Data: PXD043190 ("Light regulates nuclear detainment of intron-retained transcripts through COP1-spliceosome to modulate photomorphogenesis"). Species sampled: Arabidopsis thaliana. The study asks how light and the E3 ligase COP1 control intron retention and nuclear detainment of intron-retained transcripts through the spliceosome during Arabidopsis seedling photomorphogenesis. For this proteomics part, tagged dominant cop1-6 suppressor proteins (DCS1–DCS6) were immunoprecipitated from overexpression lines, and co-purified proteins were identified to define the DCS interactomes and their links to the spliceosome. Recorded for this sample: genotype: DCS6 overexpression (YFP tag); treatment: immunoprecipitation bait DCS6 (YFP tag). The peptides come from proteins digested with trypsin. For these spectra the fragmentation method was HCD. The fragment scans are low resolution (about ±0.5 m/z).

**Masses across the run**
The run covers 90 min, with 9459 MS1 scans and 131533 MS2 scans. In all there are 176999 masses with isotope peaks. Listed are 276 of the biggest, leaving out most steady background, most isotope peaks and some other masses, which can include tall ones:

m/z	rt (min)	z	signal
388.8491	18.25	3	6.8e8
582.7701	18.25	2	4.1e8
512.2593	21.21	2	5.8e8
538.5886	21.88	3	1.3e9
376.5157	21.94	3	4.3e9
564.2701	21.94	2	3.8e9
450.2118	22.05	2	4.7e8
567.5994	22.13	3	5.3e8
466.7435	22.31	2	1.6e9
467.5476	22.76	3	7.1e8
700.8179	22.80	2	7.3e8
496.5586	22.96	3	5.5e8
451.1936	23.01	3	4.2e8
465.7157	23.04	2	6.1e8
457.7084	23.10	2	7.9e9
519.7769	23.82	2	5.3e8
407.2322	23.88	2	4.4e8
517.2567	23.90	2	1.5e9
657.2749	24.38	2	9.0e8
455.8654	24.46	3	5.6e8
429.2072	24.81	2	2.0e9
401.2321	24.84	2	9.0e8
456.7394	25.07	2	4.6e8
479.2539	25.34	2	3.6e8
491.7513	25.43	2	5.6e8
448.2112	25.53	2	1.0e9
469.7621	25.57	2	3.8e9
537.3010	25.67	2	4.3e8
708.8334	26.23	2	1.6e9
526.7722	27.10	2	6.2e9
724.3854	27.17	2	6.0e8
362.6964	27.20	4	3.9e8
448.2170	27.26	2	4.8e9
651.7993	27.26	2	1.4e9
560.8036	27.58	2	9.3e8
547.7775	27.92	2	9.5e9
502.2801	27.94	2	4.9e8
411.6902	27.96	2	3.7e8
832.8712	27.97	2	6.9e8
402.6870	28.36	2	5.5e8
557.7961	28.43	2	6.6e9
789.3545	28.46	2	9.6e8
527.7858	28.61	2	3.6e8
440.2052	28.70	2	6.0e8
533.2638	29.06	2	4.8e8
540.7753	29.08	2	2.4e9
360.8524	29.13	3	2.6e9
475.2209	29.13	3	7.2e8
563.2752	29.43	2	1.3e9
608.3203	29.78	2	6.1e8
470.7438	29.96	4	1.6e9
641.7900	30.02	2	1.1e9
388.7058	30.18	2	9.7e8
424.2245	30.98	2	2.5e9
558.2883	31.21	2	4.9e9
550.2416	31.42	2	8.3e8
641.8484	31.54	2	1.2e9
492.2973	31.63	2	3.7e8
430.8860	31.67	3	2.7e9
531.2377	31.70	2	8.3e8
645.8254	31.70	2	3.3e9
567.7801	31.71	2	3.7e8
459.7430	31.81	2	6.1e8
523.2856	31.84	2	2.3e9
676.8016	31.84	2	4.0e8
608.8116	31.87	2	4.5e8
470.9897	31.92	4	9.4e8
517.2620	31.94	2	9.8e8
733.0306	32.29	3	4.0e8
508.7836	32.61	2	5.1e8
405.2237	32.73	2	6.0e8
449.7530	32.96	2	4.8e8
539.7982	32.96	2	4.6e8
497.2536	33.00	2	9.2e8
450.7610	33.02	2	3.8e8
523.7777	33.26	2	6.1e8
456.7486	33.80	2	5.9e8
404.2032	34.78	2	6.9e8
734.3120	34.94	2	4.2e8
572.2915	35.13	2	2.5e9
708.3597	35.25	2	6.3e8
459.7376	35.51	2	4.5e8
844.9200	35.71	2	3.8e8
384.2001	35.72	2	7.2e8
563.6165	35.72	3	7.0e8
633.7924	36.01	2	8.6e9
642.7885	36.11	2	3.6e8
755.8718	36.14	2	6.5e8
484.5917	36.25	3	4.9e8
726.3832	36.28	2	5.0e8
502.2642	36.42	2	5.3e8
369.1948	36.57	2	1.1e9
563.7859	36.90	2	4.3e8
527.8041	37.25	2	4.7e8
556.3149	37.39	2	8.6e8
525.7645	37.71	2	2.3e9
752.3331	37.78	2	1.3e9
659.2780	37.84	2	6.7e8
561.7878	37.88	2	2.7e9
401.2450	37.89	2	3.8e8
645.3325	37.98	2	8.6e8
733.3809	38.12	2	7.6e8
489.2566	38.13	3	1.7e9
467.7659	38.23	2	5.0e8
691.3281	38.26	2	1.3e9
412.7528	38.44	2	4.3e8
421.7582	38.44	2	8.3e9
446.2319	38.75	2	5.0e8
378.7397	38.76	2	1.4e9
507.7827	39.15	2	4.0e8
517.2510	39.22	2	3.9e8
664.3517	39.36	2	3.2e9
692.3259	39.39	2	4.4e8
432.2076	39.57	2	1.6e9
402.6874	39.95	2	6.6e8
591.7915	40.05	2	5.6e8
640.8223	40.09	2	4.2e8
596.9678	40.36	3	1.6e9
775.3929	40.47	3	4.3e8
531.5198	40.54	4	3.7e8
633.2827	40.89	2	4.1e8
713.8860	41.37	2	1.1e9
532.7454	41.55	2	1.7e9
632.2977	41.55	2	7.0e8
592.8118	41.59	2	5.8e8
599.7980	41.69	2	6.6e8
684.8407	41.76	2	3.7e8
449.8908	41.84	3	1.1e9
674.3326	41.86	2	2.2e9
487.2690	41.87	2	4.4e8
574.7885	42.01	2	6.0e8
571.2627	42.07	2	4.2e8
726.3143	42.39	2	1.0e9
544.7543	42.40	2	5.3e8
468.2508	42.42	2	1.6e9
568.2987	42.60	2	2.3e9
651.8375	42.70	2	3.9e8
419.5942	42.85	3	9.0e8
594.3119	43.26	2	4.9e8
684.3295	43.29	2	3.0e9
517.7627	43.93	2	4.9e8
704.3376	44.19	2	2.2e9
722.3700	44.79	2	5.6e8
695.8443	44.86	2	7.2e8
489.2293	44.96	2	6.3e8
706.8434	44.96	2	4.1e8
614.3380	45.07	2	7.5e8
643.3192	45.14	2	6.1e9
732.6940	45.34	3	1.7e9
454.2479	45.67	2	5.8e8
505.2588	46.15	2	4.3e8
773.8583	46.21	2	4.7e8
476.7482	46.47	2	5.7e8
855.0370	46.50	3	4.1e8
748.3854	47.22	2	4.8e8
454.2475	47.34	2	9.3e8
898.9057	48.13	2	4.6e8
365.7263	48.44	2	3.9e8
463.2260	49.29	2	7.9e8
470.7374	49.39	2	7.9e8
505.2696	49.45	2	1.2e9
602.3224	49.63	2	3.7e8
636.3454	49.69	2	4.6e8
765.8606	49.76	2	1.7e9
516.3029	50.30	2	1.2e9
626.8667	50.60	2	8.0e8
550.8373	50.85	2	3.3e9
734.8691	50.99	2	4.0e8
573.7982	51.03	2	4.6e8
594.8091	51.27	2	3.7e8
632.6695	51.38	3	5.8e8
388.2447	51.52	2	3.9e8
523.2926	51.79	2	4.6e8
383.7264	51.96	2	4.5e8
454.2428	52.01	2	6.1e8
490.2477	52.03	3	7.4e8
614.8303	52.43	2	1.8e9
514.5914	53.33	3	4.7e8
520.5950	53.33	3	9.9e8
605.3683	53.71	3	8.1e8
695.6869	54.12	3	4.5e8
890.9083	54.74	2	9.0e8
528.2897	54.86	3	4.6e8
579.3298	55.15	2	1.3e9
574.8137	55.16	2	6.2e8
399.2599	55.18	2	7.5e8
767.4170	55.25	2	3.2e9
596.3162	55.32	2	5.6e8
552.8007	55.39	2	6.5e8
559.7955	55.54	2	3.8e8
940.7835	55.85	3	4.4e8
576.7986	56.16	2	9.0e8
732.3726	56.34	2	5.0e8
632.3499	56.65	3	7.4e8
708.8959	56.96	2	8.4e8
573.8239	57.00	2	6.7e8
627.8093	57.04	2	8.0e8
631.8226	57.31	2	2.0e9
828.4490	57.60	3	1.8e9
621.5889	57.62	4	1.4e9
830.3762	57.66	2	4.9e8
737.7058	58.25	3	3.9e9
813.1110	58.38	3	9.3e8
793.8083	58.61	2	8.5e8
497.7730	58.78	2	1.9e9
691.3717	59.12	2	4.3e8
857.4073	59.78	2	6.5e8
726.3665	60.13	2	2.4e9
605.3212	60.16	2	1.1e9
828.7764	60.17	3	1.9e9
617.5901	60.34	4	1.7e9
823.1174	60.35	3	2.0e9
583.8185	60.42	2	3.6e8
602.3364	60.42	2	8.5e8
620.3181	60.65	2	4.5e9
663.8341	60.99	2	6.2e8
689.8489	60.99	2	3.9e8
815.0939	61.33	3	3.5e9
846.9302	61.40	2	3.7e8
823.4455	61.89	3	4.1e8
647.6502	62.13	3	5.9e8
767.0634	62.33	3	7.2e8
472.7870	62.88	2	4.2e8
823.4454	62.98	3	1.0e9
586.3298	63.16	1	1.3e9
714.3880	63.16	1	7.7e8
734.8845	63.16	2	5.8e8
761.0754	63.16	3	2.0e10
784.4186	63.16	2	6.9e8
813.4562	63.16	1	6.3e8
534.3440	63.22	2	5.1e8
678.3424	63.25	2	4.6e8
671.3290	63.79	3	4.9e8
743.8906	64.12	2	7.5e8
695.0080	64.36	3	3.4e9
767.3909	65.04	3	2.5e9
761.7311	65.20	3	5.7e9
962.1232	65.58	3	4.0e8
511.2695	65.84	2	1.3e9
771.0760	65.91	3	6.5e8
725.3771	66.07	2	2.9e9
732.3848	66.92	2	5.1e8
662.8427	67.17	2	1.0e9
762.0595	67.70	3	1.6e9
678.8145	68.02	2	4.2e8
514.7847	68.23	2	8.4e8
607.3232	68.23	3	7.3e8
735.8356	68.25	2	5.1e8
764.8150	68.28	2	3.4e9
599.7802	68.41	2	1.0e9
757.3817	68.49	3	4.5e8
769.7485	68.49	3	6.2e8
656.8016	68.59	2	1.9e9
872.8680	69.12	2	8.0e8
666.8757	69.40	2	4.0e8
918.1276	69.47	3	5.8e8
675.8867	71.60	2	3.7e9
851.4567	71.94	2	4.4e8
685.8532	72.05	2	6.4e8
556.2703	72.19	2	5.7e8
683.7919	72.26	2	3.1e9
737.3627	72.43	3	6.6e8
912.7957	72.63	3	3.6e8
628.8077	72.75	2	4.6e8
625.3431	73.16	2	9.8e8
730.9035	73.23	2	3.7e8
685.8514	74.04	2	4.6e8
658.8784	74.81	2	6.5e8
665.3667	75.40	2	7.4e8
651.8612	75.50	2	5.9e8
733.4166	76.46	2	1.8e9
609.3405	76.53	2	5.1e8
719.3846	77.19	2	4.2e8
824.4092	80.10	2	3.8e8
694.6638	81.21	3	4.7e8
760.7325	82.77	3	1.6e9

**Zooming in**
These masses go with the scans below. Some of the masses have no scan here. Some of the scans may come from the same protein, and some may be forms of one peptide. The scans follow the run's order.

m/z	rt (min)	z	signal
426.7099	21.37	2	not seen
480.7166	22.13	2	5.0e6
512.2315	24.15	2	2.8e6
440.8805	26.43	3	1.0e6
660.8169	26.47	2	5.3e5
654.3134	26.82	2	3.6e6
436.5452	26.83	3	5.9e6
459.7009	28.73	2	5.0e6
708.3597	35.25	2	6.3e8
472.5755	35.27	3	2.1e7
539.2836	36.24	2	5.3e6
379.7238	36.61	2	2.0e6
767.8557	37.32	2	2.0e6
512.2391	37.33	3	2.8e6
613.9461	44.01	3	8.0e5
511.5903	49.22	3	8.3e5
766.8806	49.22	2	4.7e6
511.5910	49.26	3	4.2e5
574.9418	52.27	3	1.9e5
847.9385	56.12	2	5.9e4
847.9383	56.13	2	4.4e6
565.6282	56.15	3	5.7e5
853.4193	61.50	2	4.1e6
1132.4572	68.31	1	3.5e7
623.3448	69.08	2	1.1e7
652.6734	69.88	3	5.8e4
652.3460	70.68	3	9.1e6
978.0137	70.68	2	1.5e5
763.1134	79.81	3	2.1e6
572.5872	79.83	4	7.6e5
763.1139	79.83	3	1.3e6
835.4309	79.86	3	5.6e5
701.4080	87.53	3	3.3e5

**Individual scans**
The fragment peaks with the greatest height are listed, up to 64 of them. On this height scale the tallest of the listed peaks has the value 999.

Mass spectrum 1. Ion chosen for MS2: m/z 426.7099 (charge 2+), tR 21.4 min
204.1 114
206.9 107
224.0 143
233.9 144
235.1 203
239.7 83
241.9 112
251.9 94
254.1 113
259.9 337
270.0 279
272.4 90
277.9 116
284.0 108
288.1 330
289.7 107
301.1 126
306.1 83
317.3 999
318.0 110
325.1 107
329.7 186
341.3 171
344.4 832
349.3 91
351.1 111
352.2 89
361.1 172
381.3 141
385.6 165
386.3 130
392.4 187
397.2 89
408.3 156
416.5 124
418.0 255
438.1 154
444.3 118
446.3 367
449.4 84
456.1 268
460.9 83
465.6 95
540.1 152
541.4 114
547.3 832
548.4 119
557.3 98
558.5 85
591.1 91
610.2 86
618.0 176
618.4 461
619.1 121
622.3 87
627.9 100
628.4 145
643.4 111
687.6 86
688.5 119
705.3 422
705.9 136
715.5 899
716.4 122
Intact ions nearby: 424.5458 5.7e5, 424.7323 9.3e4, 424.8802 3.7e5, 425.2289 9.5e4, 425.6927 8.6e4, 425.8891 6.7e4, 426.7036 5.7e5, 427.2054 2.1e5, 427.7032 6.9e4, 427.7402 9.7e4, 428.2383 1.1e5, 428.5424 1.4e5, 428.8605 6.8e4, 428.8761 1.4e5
Candidate peptides:
#1 M[Oxidation]SATEGLK (99%)
From: ATP synthase subunit beta, chloroplastic (atpB, P19366)
Explained peaks: 235.1 b2+ | 288.1 b3-H2O+ | 306.1 b3+ | 317.3 y3+ | 418.0 precursor-H2O++ | 446.3 y4+ | 547.3 y5+ | 548.4 y5+ iso1 | 618.4 y6+ | 705.3 y7+

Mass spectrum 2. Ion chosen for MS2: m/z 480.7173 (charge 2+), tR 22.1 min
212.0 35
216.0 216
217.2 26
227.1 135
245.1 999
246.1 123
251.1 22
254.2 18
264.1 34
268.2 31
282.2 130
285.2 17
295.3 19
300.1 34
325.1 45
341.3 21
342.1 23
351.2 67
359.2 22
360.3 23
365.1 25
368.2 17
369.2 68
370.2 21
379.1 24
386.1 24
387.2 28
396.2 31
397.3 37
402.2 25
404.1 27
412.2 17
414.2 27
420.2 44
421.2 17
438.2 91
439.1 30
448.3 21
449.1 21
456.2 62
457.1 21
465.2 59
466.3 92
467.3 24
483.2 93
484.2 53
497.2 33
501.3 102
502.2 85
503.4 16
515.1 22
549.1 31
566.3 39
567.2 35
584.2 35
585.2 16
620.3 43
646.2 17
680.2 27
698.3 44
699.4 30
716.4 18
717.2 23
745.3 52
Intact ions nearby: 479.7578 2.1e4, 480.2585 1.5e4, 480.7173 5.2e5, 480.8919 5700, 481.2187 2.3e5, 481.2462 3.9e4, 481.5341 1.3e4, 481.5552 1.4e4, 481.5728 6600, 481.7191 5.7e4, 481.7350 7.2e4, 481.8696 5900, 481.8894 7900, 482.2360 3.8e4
Candidate peptides:
#1 TNPTTSNPE (99%)
From: ATP synthase subunit beta, chloroplastic (atpB, P19366)
Explained peaks: 216.0 b2+ | 227.1 y2-H2O+ | 245.1 y2+ | 342.1 y3-NH3+ | 359.2 y3+ | 396.2 b4-H2O+ | 414.2 b4+ | 497.2 b5-H2O+ | 515.1 b5+ | 584.2 b6-H2O+ | 698.3 b7-H2O+ | 745.3 y7+

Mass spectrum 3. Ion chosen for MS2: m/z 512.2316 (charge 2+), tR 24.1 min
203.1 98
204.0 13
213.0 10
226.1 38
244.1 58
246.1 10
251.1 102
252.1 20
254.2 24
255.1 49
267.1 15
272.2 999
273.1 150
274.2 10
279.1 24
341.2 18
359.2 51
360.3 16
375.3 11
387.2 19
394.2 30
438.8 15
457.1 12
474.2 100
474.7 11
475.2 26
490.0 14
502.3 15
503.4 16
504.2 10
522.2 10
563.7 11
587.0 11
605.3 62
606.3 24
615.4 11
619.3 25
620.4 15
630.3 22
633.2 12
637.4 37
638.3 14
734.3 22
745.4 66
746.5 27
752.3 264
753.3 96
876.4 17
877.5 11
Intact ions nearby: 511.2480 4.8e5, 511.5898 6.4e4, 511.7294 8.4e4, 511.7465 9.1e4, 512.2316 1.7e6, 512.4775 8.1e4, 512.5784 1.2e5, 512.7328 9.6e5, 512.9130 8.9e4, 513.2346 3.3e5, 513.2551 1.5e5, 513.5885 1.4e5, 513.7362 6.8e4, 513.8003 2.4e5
Candidate peptides:
#1 FMDKDDPR (99%)
From: Uncharacterized protein (C24_LOCUS12690, A0A5S9XDM1)
Explained peaks: 251.1 a2+ | 254.2 y2-H2O+ | 255.1 y2-NH3+ | 272.2 y2+ | 279.1 b2+ | 394.2 b3+ | 619.3 b5-H2O+ | 630.3 y5+ | 637.4 b5+ | 638.3 b5+ iso1 | 734.3 b6-H2O+ | 745.4 y6+ | 746.5 y6+ iso1 | 752.3 b6+ | 753.3 b6+ iso1

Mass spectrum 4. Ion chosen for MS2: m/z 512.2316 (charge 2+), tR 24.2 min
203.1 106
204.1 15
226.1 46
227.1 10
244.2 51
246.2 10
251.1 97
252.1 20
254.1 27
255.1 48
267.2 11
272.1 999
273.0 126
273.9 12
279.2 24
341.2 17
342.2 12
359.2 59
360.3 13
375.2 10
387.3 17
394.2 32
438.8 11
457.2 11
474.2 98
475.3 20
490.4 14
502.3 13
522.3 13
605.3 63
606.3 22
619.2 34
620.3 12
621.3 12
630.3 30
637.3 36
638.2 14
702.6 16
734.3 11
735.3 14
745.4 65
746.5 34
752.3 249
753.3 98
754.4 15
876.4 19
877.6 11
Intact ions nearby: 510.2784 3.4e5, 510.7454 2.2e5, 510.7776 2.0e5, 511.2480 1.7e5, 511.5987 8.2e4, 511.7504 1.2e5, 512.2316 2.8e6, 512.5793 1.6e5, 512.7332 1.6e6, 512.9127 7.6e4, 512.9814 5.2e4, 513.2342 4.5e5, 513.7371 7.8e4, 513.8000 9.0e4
Same precursor as scan 3 and at about the same time. Shared peaks include that scan's b2+, b3+, b5+, b6+, y2+, y5+ and y6+.
Candidate peptides:
#1 FMDKDDPR (99%)
From: Uncharacterized protein (C24_LOCUS12690, A0A5S9XDM1)
Explained peaks: 251.1 a2+ | 254.1 y2-H2O+ | 255.1 y2-NH3+ | 272.1 y2+ | 279.2 b2+ | 394.2 b3+ | 619.2 b5-H2O+ | 630.3 y5+ | 637.3 b5+ | 638.2 b5+ iso1 | 745.4 y6+ | 746.5 y6+ iso1 | 752.3 b6+ | 753.3 b6+ iso1

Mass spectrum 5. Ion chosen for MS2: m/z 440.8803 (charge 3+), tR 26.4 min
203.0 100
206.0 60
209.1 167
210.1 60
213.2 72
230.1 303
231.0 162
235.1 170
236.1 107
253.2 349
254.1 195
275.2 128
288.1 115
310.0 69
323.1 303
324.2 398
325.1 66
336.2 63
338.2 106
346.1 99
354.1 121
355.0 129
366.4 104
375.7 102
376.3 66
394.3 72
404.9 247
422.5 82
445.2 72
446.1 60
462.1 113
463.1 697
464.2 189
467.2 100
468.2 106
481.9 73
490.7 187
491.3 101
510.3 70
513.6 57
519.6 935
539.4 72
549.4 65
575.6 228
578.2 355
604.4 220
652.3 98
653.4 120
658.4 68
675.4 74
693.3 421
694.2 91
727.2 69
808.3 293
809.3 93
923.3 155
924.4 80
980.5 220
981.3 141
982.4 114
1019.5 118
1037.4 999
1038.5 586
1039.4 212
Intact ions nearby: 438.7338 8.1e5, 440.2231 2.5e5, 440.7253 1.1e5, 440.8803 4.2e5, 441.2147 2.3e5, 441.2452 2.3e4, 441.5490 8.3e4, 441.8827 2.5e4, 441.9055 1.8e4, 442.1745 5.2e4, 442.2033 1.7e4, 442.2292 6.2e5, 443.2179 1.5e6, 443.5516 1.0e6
Candidate peptides:
#1 LGLGGDDDDSTKK (99%)
From: Probable methyltransferase PMT1 (At3g23300, Q8H118)
Explained peaks: 275.2 y2+ | 323.1 b4-H2O+ | 338.2 y6-H2O++ | 376.3 y3+ | 404.9 y7++ | 445.2 y4-H2O+ | 462.1 y8++ | 463.1 y4+ | 464.2 y4+ iso1 | 481.9 y9-H2O++ | 490.7 y9++ | 510.3 y10-H2O++ | 519.6 y10++ | 578.2 y5+ | 604.4 y12++ | 693.3 y6+ | 694.2 y6+ iso1 | 808.3 y7+ | 809.3 y7+ iso1 | 923.3 y8+ | 924.4 y8+ iso1 | 980.5 y9+ | 981.3 y9+ iso1 | 1037.4 y10+ | 1038.5 y10+ iso1

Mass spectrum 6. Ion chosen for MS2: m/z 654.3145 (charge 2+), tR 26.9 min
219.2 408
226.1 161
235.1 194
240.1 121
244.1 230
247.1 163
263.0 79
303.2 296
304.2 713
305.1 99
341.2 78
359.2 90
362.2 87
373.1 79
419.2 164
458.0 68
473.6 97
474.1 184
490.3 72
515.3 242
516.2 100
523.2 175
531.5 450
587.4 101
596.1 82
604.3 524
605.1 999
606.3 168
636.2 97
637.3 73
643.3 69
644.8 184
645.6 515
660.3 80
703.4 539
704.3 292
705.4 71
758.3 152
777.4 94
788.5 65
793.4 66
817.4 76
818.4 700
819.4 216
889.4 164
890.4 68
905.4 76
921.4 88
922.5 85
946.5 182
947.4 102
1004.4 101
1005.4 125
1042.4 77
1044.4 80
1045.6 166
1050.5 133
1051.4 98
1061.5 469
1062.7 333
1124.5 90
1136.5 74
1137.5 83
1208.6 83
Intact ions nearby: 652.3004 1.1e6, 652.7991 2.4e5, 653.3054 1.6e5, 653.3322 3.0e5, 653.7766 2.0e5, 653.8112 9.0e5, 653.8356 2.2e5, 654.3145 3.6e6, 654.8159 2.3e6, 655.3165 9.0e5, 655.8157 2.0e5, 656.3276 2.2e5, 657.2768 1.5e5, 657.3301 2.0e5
Candidate peptides:
#1 VFDKDVGQDER (99%)
From: Calcium-dependent lipid-binding protein (CLB, Q9LEX1)
Explained peaks: 219.2 a2+ | 247.1 b2+ | 304.2 y2+ | 362.2 b3+ | 419.2 y3+ | 490.3 b4+ | 531.5 y9++ | 604.3 y5+ | 605.1 y10++ | 645.6 precursor-H2O++ | 703.4 y6+ | 818.4 y7+ | 819.4 y7+ iso1 | 889.4 b8+ | 890.4 b8+ iso1 | 946.5 y8+ | 947.4 y8+ iso1 | 1004.4 b9+ | 1044.4 y9-NH3+ | 1061.5 y9+ | 1062.7 y9+ iso1 | 1208.6 y10+

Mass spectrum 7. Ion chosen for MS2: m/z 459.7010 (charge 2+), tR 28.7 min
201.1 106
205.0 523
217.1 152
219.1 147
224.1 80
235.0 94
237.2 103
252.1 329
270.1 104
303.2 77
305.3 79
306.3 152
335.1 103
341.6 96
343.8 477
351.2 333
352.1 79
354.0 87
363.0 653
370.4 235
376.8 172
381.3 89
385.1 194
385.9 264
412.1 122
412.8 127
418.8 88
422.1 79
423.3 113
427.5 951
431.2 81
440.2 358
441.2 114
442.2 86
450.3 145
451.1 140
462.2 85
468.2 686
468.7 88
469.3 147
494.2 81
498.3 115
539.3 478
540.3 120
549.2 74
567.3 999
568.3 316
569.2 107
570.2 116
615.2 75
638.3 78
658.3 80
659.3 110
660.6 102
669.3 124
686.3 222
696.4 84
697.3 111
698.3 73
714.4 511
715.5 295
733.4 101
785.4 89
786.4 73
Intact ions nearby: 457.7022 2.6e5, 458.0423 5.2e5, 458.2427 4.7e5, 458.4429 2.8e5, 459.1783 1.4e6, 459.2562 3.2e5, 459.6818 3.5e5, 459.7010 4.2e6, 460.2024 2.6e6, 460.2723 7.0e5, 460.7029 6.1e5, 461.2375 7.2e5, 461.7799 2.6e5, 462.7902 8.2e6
Candidate peptides:
#1 SENHVFAD (98%)
From: AT4G23670 protein (At4g23670, Q9SUR0)
Explained peaks: 205.0 y2+ | 217.1 b2+ | 303.2 a3+ | 468.2 b4+ | 549.2 b5-H2O+ | 567.3 b5+ | 568.3 b5+ iso1 | 570.2 y5-H2O+ | 696.4 b6-H2O+ | 697.3 b6-NH3+ | 714.4 b6+ | 715.5 b6+ iso1 | 785.4 b7+

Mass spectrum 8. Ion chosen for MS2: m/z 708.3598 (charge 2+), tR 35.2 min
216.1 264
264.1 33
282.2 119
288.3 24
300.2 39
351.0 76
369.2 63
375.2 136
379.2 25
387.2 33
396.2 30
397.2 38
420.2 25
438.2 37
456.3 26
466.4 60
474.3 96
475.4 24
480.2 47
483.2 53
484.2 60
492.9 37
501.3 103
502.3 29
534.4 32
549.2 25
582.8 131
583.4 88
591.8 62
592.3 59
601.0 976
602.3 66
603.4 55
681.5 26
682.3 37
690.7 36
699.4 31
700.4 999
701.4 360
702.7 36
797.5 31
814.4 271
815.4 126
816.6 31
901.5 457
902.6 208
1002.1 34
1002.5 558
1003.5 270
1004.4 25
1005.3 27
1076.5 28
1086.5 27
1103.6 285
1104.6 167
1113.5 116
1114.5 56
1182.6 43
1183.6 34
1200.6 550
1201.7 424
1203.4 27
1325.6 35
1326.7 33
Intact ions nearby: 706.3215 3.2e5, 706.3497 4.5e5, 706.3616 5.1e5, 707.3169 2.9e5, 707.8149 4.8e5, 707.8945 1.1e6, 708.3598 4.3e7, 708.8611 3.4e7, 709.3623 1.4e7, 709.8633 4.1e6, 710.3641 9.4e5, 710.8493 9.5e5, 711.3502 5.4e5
Relative to scan 2, this peptide measures about 455.28 Da heavier. Shared peaks include that scan's b2+. Shifted by that mass: that scan's y2+ to 700.4 (y6+ here), y3+ to 814.4 (y7+ here), y7+ to 1200.6 (y11+ here).
Candidate peptides:
#1 TNPTTSNPEVSIR (99%)
From: ATP synthase subunit beta, chloroplastic (atpB, P19366)
Explained peaks: 216.1 b2+ | 288.3 y2+ | 375.2 y3+ | 396.2 b4-H2O+ | 397.2 b4-NH3+ | 456.3 y4-H2O+ | 474.3 y4+ | 475.4 y4+ iso1 | 601.0 y11++ | 602.3 b6+ | 603.4 y5+ | 700.4 y6+ | 701.4 y6+ iso1 | 797.5 y7-NH3+ | 814.4 y7+ | 815.4 y7+ iso1 | 901.5 y8+ | 902.6 y8+ iso1 | 1002.5 y9+ | 1003.5 y9+ iso1 | 1086.5 y10-NH3+ | 1103.6 y10+ | 1104.6 y10+ iso1 | 1182.6 y11-H2O+ | 1200.6 y11+ | 1201.7 y11+ iso1

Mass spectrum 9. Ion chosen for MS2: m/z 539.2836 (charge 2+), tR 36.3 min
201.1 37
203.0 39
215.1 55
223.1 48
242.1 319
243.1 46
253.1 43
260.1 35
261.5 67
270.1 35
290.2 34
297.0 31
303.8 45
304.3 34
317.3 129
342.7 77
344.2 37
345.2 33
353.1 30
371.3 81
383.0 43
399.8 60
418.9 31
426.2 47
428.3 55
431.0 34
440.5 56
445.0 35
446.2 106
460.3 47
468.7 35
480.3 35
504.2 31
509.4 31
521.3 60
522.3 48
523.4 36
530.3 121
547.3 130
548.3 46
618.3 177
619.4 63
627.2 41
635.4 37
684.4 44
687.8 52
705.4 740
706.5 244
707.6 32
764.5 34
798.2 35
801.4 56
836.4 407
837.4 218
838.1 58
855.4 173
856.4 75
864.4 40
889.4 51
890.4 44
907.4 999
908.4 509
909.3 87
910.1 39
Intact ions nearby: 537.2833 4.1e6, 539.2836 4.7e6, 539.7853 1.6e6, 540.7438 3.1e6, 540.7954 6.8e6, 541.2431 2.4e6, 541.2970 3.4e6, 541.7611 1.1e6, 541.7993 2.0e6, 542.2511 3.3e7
Relative to scan 1, the neutral mass is about 225.15 Da heavier. The peaks in common include that scan's y3+, y4+, y5+, y6+ and y7+. Moved by the same mass: scan 1's b2+ to 460.3 (b5+ here).
Candidate peptides:
#1 AVAMSATEGLK (99%)
From: ATP synthase subunit beta, chloroplastic (atpB, P19366)
Explained peaks: 242.1 b3+ | 260.1 y2+ | 317.3 y3+ | 428.3 y4-H2O+ | 446.2 y4+ | 460.3 b5+ | 530.3 precursor-H2O++ | 547.3 y5+ | 548.3 y5+ iso1 | 618.3 y6+ | 619.4 y6+ iso1 | 705.4 y7+ | 706.5 y7+ iso1 | 836.4 y8+ | 837.4 y8+ iso1 | 889.4 y9-H2O+ | 907.4 y9+ | 908.4 y9+ iso1

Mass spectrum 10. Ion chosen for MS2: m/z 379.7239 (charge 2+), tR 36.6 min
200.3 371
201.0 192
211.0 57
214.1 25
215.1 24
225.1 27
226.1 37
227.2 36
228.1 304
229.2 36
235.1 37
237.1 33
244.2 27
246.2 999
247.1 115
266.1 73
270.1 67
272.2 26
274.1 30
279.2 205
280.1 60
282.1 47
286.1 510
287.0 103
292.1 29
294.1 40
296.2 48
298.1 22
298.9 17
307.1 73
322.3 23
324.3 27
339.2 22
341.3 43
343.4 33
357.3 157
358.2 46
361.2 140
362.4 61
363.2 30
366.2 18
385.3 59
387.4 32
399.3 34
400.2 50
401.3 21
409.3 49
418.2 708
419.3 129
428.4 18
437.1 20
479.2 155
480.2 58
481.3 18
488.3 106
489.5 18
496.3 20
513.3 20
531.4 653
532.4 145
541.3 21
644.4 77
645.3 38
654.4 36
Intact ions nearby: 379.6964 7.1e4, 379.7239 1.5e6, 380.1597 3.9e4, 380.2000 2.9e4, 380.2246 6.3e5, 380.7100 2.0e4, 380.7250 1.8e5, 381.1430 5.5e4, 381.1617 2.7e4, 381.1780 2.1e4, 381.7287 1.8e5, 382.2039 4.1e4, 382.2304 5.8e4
Candidate peptides:
#1 INLDGVK (70%)
#2 QVIAEAK (10%)
From: G-type lectin S-receptor-like serine/threonine-protein kinase CES101 (CES101, Q9LW83), if the peptide is right
Explained peaks, taking the likeliest candidate: 200.3 a2+ | 211.0 b2-NH3+ | 228.1 b2+ | 246.2 y2+ | 324.3 b3-NH3+ | 341.3 b3+ | 400.2 y4-H2O+ | 418.2 y4+ | 419.3 y4+ iso1 | 496.3 b5-NH3+ | 531.4 y5+ | 532.4 y5+ iso1

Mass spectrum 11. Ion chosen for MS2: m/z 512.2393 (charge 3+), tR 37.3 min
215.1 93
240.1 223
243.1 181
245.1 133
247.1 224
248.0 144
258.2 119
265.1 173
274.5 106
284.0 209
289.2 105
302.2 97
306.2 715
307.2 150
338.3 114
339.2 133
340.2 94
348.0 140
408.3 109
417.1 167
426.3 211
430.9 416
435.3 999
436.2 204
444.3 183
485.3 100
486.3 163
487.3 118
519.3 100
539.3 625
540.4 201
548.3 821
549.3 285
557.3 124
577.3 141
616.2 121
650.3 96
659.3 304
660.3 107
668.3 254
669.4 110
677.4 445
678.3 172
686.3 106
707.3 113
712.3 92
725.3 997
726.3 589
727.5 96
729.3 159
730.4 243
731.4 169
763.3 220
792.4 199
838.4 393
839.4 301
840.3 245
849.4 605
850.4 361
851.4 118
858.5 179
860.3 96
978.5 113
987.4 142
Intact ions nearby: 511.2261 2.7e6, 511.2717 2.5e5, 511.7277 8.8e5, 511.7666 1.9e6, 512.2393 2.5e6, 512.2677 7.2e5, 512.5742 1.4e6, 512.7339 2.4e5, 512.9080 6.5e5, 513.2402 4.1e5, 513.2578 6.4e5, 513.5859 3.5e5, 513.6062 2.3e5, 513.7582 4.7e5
Candidate peptides:
#1 EKGEIEGDELEMR (99%)
From: Uncharacterized protein (C24_LOCUS12690, A0A5S9XDM1)
Explained peaks: 258.2 b2+ | 289.2 y2-NH3+ | 306.2 y2+ | 339.2 y5++ | 426.3 b4-H2O+ | 435.3 y3+ | 436.2 y3+ iso1 | 444.3 b4+ | 548.3 y4+ | 549.3 y4+ iso1 | 557.3 b5+ | 659.3 y5-H2O+ | 677.4 y5+ | 678.3 y5+ iso1 | 686.3 b6+ | 792.4 y6+ | 849.4 y7+ | 850.4 y7+ iso1 | 858.5 b8+ | 978.5 y8+ | 987.4 b9+

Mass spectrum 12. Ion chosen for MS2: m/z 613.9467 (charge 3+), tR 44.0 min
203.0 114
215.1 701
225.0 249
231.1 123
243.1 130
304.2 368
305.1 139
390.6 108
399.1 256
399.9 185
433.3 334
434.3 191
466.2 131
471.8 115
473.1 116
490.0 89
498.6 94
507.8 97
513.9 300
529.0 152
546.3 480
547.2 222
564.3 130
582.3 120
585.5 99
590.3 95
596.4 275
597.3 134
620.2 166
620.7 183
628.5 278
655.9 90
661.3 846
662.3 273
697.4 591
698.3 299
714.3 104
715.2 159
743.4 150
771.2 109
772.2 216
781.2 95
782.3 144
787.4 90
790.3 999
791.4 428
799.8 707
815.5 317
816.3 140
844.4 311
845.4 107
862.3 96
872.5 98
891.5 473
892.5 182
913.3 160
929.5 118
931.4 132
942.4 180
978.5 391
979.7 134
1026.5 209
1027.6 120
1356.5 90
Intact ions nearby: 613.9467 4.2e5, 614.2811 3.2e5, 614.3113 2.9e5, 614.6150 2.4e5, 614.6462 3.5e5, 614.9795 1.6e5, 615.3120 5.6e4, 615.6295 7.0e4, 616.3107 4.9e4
Candidate peptides:
#1 ELGGKDDFSTEDLEER (99%)
From: Thioredoxin domain-containing protein 9 homolog (At2g18990, O64628)
Explained peaks: 215.1 a2+ | 225.0 b2-H2O+ | 243.1 b2+ | 304.2 y2+ | 433.3 y3+ | 490.0 y8++ | 546.3 y4+ | 547.2 y4+ iso1 | 582.3 b6-H2O+ | 590.3 b11++ | 620.7 y10++ | 661.3 y5+ | 662.3 y5+ iso1 | 697.4 b7-H2O+ | 771.2 y13++ | 790.3 y6+ | 791.4 y6+ iso1 | 799.8 y14++ | 844.4 b8-H2O+ | 845.4 b8-H2O+ iso1 | 862.3 b8+ | 891.5 y7+ | 892.5 y7+ iso1 | 931.4 b9-H2O+ | 978.5 y8+ | 979.7 y8+ iso1

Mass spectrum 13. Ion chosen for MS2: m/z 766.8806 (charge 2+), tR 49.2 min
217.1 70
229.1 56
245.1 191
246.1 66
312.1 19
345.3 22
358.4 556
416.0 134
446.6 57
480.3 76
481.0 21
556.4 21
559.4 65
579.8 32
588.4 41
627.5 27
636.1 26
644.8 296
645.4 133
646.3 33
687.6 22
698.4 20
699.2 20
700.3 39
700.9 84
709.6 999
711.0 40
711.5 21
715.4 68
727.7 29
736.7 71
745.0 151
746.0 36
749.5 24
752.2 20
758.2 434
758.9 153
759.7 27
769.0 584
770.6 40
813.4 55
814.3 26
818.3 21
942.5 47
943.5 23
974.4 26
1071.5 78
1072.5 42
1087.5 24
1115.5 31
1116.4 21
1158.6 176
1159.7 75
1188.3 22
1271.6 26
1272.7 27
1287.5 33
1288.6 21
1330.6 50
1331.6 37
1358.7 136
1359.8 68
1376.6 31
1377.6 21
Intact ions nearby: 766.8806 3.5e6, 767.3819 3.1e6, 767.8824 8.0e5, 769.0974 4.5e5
Candidate peptides:
#1 DELSEEDRLTVAR (99%)
From: ATP synthase subunit beta, chloroplastic (atpB, P19366)
Explained peaks: 217.1 a2+ | 229.1 y2-NH3+ | 245.1 b2+ | 345.3 y3+ | 358.4 y6++ or b3+ | 416.0 y7++ | 480.3 y8++ | 556.4 b5-H2O+ | 559.4 y5+ | 588.4 y10++ | 644.8 y11++ | 698.4 y6-NH3+ | 709.6 y12++ | 715.4 y6+ | 758.2 precursor-H2O++ | 813.4 y7-NH3+ | 814.3 y7-NH3+ iso1 | 818.3 b7+ | 942.5 y8-NH3+ | 943.5 y8-NH3+ iso1 | 974.4 b8+ | 1071.5 y9-NH3+ | 1072.5 y9-NH3+ iso1 | 1087.5 b9+ | 1158.6 y10-NH3+ | 1159.7 y10-NH3+ iso1 | 1271.6 y11-NH3+ | 1287.5 b11+ | 1358.7 b12+ | 1359.8 b12+ iso1

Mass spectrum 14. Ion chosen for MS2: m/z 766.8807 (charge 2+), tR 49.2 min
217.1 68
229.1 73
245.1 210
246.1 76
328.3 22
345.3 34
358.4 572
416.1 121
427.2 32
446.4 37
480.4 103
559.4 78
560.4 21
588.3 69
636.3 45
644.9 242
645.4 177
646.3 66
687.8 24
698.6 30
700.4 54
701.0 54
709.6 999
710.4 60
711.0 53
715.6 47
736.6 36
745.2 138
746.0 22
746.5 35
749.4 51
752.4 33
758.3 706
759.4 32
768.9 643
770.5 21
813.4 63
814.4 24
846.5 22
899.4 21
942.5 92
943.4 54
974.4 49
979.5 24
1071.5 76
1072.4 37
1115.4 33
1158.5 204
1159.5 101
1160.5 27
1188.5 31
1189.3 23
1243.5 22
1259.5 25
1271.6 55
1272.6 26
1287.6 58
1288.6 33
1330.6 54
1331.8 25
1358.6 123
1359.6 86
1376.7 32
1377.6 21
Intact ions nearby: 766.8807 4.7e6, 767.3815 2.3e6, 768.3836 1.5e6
Same precursor as scan 13 and at about the same time. Shared peaks include that scan's y3+, y5+, y6+, y7++, y8++, y10++, y11++ and y12++.
Candidate peptides:
#1 DELSEEDRLTVAR (99%)
From: ATP synthase subunit beta, chloroplastic (atpB, P19366)
Explained peaks: 217.1 a2+ | 229.1 y2-NH3+ | 245.1 b2+ | 345.3 y3+ | 358.4 y6++ | 416.1 y7++ | 427.2 b4-H2O+ | 446.4 y4+ | 480.4 y8++ | 559.4 y5+ | 560.4 y5+ iso1 | 588.3 y10++ | 644.9 y11++ | 709.6 y12++ | 715.6 y6+ | 758.3 precursor-H2O++ | 813.4 y7-NH3+ | 814.4 y7-NH3+ iso1 | 942.5 y8-NH3+ | 943.4 y8-NH3+ iso1 | 974.4 b8+ | 1071.5 y9-NH3+ | 1072.4 y9-NH3+ iso1 | 1158.5 y10-NH3+ | 1159.5 y10-NH3+ iso1 | 1188.5 b10+ | 1271.6 y11-NH3+ | 1272.6 y11-NH3+ iso1 | 1287.6 b11+ | 1330.6 a12+ | 1358.6 b12+ | 1359.6 b12+ iso1

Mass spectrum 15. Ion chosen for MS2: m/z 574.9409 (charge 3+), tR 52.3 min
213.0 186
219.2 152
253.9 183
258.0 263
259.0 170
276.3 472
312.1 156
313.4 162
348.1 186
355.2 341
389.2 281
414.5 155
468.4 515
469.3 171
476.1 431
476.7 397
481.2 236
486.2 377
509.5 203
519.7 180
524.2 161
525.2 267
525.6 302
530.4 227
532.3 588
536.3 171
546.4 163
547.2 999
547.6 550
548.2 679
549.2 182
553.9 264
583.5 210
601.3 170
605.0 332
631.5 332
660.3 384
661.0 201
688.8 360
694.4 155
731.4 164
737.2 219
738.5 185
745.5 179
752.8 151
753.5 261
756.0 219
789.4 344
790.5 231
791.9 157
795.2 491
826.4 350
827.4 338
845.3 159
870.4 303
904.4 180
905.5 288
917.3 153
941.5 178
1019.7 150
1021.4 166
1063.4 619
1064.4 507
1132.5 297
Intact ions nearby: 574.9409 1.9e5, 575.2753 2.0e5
Candidate peptides:
#1 AM[Oxidation]EDKIDDEIASLEK (99%)
From: Thioredoxin domain-containing protein 9 homolog (At2g18990, O64628)
Explained peaks: 258.0 y2-H2O+ | 276.3 y2+ | 348.1 b3+ | 389.2 y3+ | 476.1 y4+ | 532.3 b9++ | 547.2 y5+ | 660.3 y6+ | 688.8 y12++ | 752.8 y13++ | 789.4 y7+ | 826.4 y14++ | 904.4 y8+ | 1063.4 b9+ | 1064.4 b9+ iso1 | 1132.5 y10+

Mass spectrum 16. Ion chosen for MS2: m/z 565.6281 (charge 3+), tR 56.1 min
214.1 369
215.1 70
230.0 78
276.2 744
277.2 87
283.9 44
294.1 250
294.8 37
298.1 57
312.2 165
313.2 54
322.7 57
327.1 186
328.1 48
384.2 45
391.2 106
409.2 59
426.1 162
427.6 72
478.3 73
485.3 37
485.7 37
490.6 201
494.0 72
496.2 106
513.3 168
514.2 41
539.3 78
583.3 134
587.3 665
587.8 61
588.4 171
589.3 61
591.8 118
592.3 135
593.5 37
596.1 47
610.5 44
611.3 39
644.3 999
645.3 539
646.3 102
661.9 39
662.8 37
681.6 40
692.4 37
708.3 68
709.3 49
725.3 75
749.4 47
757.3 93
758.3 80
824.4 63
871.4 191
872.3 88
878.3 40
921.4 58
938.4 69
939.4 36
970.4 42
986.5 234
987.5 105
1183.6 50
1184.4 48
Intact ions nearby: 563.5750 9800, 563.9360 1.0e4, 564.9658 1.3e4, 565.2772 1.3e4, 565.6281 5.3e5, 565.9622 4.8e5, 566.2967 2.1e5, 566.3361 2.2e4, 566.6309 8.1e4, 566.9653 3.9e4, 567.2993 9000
Candidate peptides:
#1 NVLGEPVDNLGPVDTR (99%)
From: ATP synthase subunit beta, chloroplastic (atpB, P19366)
Explained peaks: 214.1 b2+ | 276.2 y2+ | 294.1 y5++ | 322.7 y6++ | 327.1 b3+ | 384.2 b4+ | 391.2 y3+ | 496.2 b5-NH3+ | 513.3 b5+ | 514.2 b5+ iso1 | 583.3 y11-NH3++ or y11-H2O++ | 587.3 y5+ | 591.8 y11++ | 644.3 y6+ | 645.3 y6+ iso1 | 692.4 b7-NH3+ | 757.3 y7+ | 824.4 b8+ | 871.4 y8+ | 872.3 y8+ iso1 | 921.4 b9-NH3+ | 938.4 b9+ | 939.4 b9+ iso1 | 986.5 y9+ | 987.5 y9+ iso1

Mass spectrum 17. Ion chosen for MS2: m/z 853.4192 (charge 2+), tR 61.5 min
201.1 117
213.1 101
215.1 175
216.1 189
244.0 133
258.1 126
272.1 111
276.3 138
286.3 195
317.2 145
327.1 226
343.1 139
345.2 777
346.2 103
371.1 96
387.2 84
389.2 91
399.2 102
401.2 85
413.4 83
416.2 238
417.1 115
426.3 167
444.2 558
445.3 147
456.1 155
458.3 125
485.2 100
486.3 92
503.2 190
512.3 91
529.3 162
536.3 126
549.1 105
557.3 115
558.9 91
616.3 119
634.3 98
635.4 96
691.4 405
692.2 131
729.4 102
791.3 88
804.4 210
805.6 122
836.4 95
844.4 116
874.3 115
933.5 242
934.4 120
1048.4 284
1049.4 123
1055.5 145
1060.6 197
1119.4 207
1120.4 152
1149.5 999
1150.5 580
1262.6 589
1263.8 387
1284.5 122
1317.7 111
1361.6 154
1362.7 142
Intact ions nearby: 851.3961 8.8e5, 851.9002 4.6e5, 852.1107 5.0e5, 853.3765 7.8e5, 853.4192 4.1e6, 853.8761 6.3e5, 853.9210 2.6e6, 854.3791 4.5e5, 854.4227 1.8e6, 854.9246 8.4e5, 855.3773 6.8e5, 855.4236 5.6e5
Candidate peptides:
#1 TGGEVITDELGMNLEK (99%)
From: Chaperonin CPN60, mitochondrial (CPN60, P29197)
Explained peaks: 216.1 b3+ | 258.1 y2-H2O+ | 317.2 a4+ | 327.1 b4-H2O+ | 345.2 b4+ | 389.2 y3+ | 416.2 a5+ | 444.2 b5+ | 445.3 b5+ iso1 | 485.2 y4-H2O+ | 503.2 y4+ | 529.3 a6+ | 557.3 b6+ | 616.3 y5-H2O+ | 634.3 y5+ | 691.4 y6+ | 692.2 y6+ iso1 | 804.4 y7+ | 844.4 precursor-H2O++ | 933.5 y8+ | 934.4 y8+ iso1 | 1048.4 y9+ | 1049.4 y9+ iso1 | 1149.5 y10+ | 1150.5 y10+ iso1 | 1262.6 y11+ | 1263.8 y11+ iso1 | 1317.7 b13+ | 1361.6 y12+ | 1362.7 y12+ iso1

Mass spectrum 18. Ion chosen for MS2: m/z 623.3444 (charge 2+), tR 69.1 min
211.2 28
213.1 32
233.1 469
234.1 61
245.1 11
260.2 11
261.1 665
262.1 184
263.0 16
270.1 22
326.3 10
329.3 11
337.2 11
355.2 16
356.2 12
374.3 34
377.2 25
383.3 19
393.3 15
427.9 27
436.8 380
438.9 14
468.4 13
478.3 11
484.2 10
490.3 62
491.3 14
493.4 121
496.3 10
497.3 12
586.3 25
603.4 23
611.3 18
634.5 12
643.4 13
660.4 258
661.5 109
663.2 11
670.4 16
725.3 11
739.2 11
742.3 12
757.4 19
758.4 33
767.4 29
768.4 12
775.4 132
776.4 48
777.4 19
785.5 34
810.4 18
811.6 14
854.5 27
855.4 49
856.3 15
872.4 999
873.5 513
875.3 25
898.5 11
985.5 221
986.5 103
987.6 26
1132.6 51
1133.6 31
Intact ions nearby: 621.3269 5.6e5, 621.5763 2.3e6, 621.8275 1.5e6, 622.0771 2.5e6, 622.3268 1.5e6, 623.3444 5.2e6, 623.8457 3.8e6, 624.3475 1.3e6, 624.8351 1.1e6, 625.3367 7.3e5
Candidate peptides:
#1 IFLPDGLLDRS (99%)
From: Chlorophyll a-b binding protein CP26, chloroplastic (LHCB5, Q9XF89)
Explained peaks: 233.1 a2+ | 261.1 b2+ | 262.1 y2+ | 374.3 b3+ | 377.2 y3+ | 427.9 y8-H2O++ | 436.8 y8++ | 490.3 y4+ | 491.3 y4+ iso1 | 493.4 y9++ | 603.4 y5+ | 660.4 y6+ | 661.5 y6+ iso1 | 758.4 y7-NH3+ | 775.4 y7+ | 776.4 y7+ iso1 | 854.5 y8-H2O+ | 855.4 y8-NH3+ | 856.3 y8-NH3+ iso1 | 872.4 y8+ | 873.5 y8+ iso1 | 985.5 y9+ | 986.5 y9+ iso1 | 1132.6 y10+ | 1133.6 y10+ iso1

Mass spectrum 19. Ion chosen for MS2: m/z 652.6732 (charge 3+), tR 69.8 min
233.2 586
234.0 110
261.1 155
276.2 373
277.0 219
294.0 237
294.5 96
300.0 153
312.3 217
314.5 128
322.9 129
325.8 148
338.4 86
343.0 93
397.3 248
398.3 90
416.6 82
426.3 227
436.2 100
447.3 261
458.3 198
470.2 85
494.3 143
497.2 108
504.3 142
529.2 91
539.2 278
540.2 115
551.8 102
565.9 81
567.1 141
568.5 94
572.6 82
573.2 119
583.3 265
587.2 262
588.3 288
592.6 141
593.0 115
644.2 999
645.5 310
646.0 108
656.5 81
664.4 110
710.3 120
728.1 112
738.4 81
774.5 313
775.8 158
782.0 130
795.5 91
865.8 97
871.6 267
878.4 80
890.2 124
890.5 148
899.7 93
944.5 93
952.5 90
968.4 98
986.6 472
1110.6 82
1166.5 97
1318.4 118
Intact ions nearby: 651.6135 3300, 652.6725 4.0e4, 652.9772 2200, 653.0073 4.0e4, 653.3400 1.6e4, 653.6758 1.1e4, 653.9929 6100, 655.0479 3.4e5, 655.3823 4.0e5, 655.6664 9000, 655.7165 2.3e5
Relative to scan 16, this peptide measures about 261.14 Da heavier. Recurring here: scan 16's y2+, y5+, y6+, y6++ and y9+. Moved by the same mass: scan 16's b3+ to 588.3 (b5+ here), b5+ to 774.5 (b7+ here).
Candidate peptides:
#1 IFN[Deamidated]VLGEPVDNLGPVDTR (95%)
From: ATP synthase subunit beta, chloroplastic (atpB, P19366)
Explained peaks: 233.2 a2+ | 261.1 b2+ | 276.2 y2+ | 322.9 y6++ | 458.3 b4-NH3+ | 587.2 y5+ | 588.3 b5+ | 644.2 y6+ | 656.5 y12++ | 774.5 b7+ | 871.6 y8+ or b8+ | 986.6 y9+

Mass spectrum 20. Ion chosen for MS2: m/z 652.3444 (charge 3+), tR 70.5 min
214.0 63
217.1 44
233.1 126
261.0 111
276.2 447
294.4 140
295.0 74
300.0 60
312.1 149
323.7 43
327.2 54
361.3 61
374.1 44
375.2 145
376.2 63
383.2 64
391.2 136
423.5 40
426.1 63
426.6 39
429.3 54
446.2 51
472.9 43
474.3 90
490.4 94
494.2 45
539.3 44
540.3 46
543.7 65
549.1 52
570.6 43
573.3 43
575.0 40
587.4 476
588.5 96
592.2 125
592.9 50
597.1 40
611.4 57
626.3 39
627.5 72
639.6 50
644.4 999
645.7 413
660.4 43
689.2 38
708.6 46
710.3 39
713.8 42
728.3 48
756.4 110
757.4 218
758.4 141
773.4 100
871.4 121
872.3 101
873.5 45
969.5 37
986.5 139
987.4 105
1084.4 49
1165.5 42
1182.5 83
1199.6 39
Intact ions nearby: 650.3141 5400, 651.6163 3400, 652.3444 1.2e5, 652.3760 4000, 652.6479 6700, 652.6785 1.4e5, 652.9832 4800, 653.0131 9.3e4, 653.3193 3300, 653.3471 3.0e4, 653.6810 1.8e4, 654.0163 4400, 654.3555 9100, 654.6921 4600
Compared with scan 19, this peptide measures about 0.99 Da lighter. The peaks in common include scan 19's b2+, y2+ and y9+.
Candidate peptides:
#1 IFNVLGEPVDNLGPVDTR (99%)
From: ATP synthase subunit beta, chloroplastic (atpB, P19366)
Explained peaks: 233.1 a2+ | 261.0 b2+ | 276.2 y2+ | 294.4 y5++ or b5++ | 374.1 y3-NH3+ | 375.2 b3+ | 391.2 y3+ | 474.3 b4+ | 490.4 y4+ | 587.4 y5+ or b5+ | 592.2 y11++ | 644.4 y6+ or b6+ | 756.4 b7-NH3+ | 757.4 y7+ | 773.4 b7+ | 871.4 y8+ | 986.5 y9+ | 987.4 y9+ iso1 | 1182.5 y11+

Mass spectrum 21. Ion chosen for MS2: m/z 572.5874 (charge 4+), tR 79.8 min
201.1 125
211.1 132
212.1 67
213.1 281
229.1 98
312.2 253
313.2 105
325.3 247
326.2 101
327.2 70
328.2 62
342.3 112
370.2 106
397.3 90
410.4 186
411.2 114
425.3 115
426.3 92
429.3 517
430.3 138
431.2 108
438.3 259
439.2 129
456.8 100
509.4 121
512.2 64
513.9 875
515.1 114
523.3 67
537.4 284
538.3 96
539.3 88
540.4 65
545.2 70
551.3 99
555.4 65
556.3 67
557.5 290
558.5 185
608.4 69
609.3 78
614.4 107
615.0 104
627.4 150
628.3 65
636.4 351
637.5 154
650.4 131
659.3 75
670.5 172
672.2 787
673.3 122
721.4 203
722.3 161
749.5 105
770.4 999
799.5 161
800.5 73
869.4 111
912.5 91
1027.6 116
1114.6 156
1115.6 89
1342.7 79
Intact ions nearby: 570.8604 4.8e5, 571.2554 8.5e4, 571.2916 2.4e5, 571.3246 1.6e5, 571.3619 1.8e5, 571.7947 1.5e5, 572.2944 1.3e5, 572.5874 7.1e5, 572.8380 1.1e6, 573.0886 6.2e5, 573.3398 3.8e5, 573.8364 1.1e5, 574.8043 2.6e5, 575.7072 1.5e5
Candidate peptides:
#1 IVVPIGGIPVDLSDLELKPQGK (99%)
From: Calcium-dependent lipid-binding protein (CLB, Q9LEX1)
Explained peaks: 213.1 b2+ | 312.2 b3+ | 429.3 y4+ | 430.3 y4+ iso1 | 456.8 y8++ | 513.9 y14+++ | 557.5 y5+ | 608.4 a7+ | 614.4 y11++ | 627.4 y18+++ | 636.4 b7+ | 637.5 b7+ iso1 | 659.3 y19+++ | 670.5 y6+ | 672.2 y12++ | 721.4 y13++ | 749.5 b8+ | 770.4 y14++ | 799.5 y7+ | 912.5 y8+ | 1027.6 y9+ | 1114.6 y10+ | 1115.6 y10+ iso1 | 1342.7 y12+

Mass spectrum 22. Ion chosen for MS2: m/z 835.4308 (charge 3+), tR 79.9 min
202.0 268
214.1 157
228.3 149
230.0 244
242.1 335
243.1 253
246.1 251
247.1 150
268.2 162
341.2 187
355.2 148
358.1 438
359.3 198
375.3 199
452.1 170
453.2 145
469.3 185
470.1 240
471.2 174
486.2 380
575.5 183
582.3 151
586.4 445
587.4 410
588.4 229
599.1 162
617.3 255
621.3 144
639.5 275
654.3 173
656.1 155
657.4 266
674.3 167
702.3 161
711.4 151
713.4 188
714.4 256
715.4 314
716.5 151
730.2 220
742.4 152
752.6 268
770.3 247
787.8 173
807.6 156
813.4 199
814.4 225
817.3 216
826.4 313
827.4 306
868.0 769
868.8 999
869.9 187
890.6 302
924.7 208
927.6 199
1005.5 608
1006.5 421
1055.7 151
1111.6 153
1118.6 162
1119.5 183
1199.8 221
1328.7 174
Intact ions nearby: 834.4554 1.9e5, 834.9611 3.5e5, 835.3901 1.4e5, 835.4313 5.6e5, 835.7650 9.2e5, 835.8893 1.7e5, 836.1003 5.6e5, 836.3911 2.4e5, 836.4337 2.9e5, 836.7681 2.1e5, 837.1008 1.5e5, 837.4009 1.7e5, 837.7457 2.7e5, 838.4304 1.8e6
Candidate peptides:
#1 AVGGSLTAIPGLSDM[Oxidation]IDDTVDTIVK (98%)
From: Calcium-dependent lipid-binding protein (CLB, Q9LEX1)
Explained peaks: 228.3 b3+ | 246.1 y2+ | 341.2 y3-H2O+ | 575.5 y5+ | 586.4 b7+ | 639.5 b8-H2O+ | 657.4 b8+ | 674.3 y6+ | 770.3 b9+ | 868.0 y16++ | 890.6 y8+ | 924.7 y17++ or b11+ | 1005.5 y9+ | 1006.5 y9+ iso1 | 1118.6 y10+

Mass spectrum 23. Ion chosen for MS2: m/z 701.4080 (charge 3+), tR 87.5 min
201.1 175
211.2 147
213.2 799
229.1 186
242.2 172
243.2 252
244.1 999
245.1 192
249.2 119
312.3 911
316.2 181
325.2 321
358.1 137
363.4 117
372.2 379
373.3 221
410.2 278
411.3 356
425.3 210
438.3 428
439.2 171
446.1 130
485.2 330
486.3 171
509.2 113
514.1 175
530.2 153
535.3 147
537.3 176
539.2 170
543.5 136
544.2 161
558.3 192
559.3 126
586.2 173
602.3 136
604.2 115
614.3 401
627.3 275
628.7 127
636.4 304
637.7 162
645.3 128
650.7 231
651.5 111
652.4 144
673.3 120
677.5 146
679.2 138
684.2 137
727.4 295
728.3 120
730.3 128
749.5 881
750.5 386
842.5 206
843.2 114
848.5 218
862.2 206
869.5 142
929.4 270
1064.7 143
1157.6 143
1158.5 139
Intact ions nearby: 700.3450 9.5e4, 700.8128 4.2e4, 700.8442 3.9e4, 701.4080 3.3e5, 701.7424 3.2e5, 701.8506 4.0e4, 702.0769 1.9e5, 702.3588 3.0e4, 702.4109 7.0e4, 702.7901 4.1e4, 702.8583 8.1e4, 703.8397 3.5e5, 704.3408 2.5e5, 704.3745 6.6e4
Against scan 21, this peptide measures about 185.12 Da lighter. Recurring here: that scan's b2+, b3+, b7+ and b8+. Moved by the same mass: scan 21's y4+ to 244.1 (y2+ here), y5+ to 372.2 (y3+ here), y6+ to 485.2 (y4+ here), y7+ to 614.3 (y5+ here), y8+ to 727.4 (y6+ here).
Candidate peptides:
#1 IVVPIGGIPVDLSDLELKPQ (99%)
From: Calcium-dependent lipid-binding protein (CLB, Q9LEX1)
Explained peaks: 213.2 b2+ | 243.2 y4++ | 244.1 y2+ | 312.3 b3+ | 372.2 y3+ | 485.2 y4+ | 614.3 y5+ | 628.7 y11++ | 636.4 b7+ | 677.5 y12++ | 727.4 y6+ | 728.3 y6+ iso1 | 749.5 b8+ | 750.5 b8+ iso1 | 842.5 y7+ | 929.4 y8+ | 1157.6 y10+

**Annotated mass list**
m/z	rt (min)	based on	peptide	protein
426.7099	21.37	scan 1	M[Oxidation]SATEGLK	atpB
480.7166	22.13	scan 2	TNPTTSNPE	atpB
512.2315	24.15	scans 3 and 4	FMDKDDPR	Uncharacterized protein (A0A5S9XDM1)
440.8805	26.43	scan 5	LGLGGDDDDSTKK	At3g23300
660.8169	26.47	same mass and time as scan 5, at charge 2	LGLGGDDDDSTKK	At3g23300
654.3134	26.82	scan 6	VFDKDVGQDER	CLB
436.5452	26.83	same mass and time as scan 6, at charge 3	VFDKDVGQDER	CLB
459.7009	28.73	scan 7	SENHVFAD	AT4G23670 protein (Q9SUR0)
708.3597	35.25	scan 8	TNPTTSNPEVSIR	atpB
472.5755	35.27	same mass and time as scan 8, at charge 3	TNPTTSNPEVSIR	atpB
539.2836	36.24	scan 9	AVAMSATEGLK	atpB
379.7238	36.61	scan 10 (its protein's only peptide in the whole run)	INLDGVK (uncertain)	CES101, if the peptide is right (rests on one peptide)
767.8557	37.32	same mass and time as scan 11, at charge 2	EKGEIEGDELEMR	Uncharacterized protein (A0A5S9XDM1)
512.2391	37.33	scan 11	EKGEIEGDELEMR	Uncharacterized protein (A0A5S9XDM1)
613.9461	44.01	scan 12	ELGGKDDFSTEDLEER	At2g18990
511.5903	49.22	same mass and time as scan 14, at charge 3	DELSEEDRLTVAR	atpB
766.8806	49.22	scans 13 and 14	DELSEEDRLTVAR	atpB
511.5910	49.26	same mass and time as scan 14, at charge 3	DELSEEDRLTVAR	atpB
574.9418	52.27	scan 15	AM[Oxidation]EDKIDDEIASLEK	At2g18990
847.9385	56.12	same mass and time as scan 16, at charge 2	NVLGEPVDNLGPVDTR	atpB
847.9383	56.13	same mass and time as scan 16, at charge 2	NVLGEPVDNLGPVDTR	atpB
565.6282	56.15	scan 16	NVLGEPVDNLGPVDTR	atpB
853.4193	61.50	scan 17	TGGEVITDELGMNLEK	CPN60
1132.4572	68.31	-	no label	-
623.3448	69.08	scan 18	IFLPDGLLDRS	LHCB5
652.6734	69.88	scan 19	IFN[Deamidated]VLGEPVDNLGPVDTR	atpB
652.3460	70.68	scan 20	IFNVLGEPVDNLGPVDTR	atpB
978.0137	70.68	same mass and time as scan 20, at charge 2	IFNVLGEPVDNLGPVDTR	atpB
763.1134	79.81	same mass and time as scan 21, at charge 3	IVVPIGGIPVDLSDLELKPQGK	CLB
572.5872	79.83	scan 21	IVVPIGGIPVDLSDLELKPQGK	CLB
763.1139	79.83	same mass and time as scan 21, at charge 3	IVVPIGGIPVDLSDLELKPQGK	CLB
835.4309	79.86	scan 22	AVGGSLTAIPGLSDM[Oxidation]IDDTVDTIVK	CLB
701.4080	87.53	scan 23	IVVPIGGIPVDLSDLELKPQ	CLB

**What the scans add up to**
- Scans 1, 2, 8, 9, 13, 14, 16, 19 and 20: 7 peptides of ATP synthase subunit beta, chloroplastic (atpB, P19366). These scans cover residues 3-15, 76-86, 110-127 and 411-423 of its 498 residues.
- Scans 3, 4 and 11: 2 peptides of Uncharacterized protein (C24_LOCUS12690, A0A5S9XDM1). These scans cover residues 149-156 and 541-553 of its 619 residues.
- Scans 6, 21, 22 and 23: 4 peptides of Calcium-dependent lipid-binding protein (CLB, Q9LEX1). These scans cover residues 210-234, 243-264 and 331-341 of its 510 residues.
- Scans 12 and 15: 2 peptides of Thioredoxin domain-containing protein 9 homolog (At2g18990, O64628). These scans cover residues 19-33 and 157-172 of its 211 residues.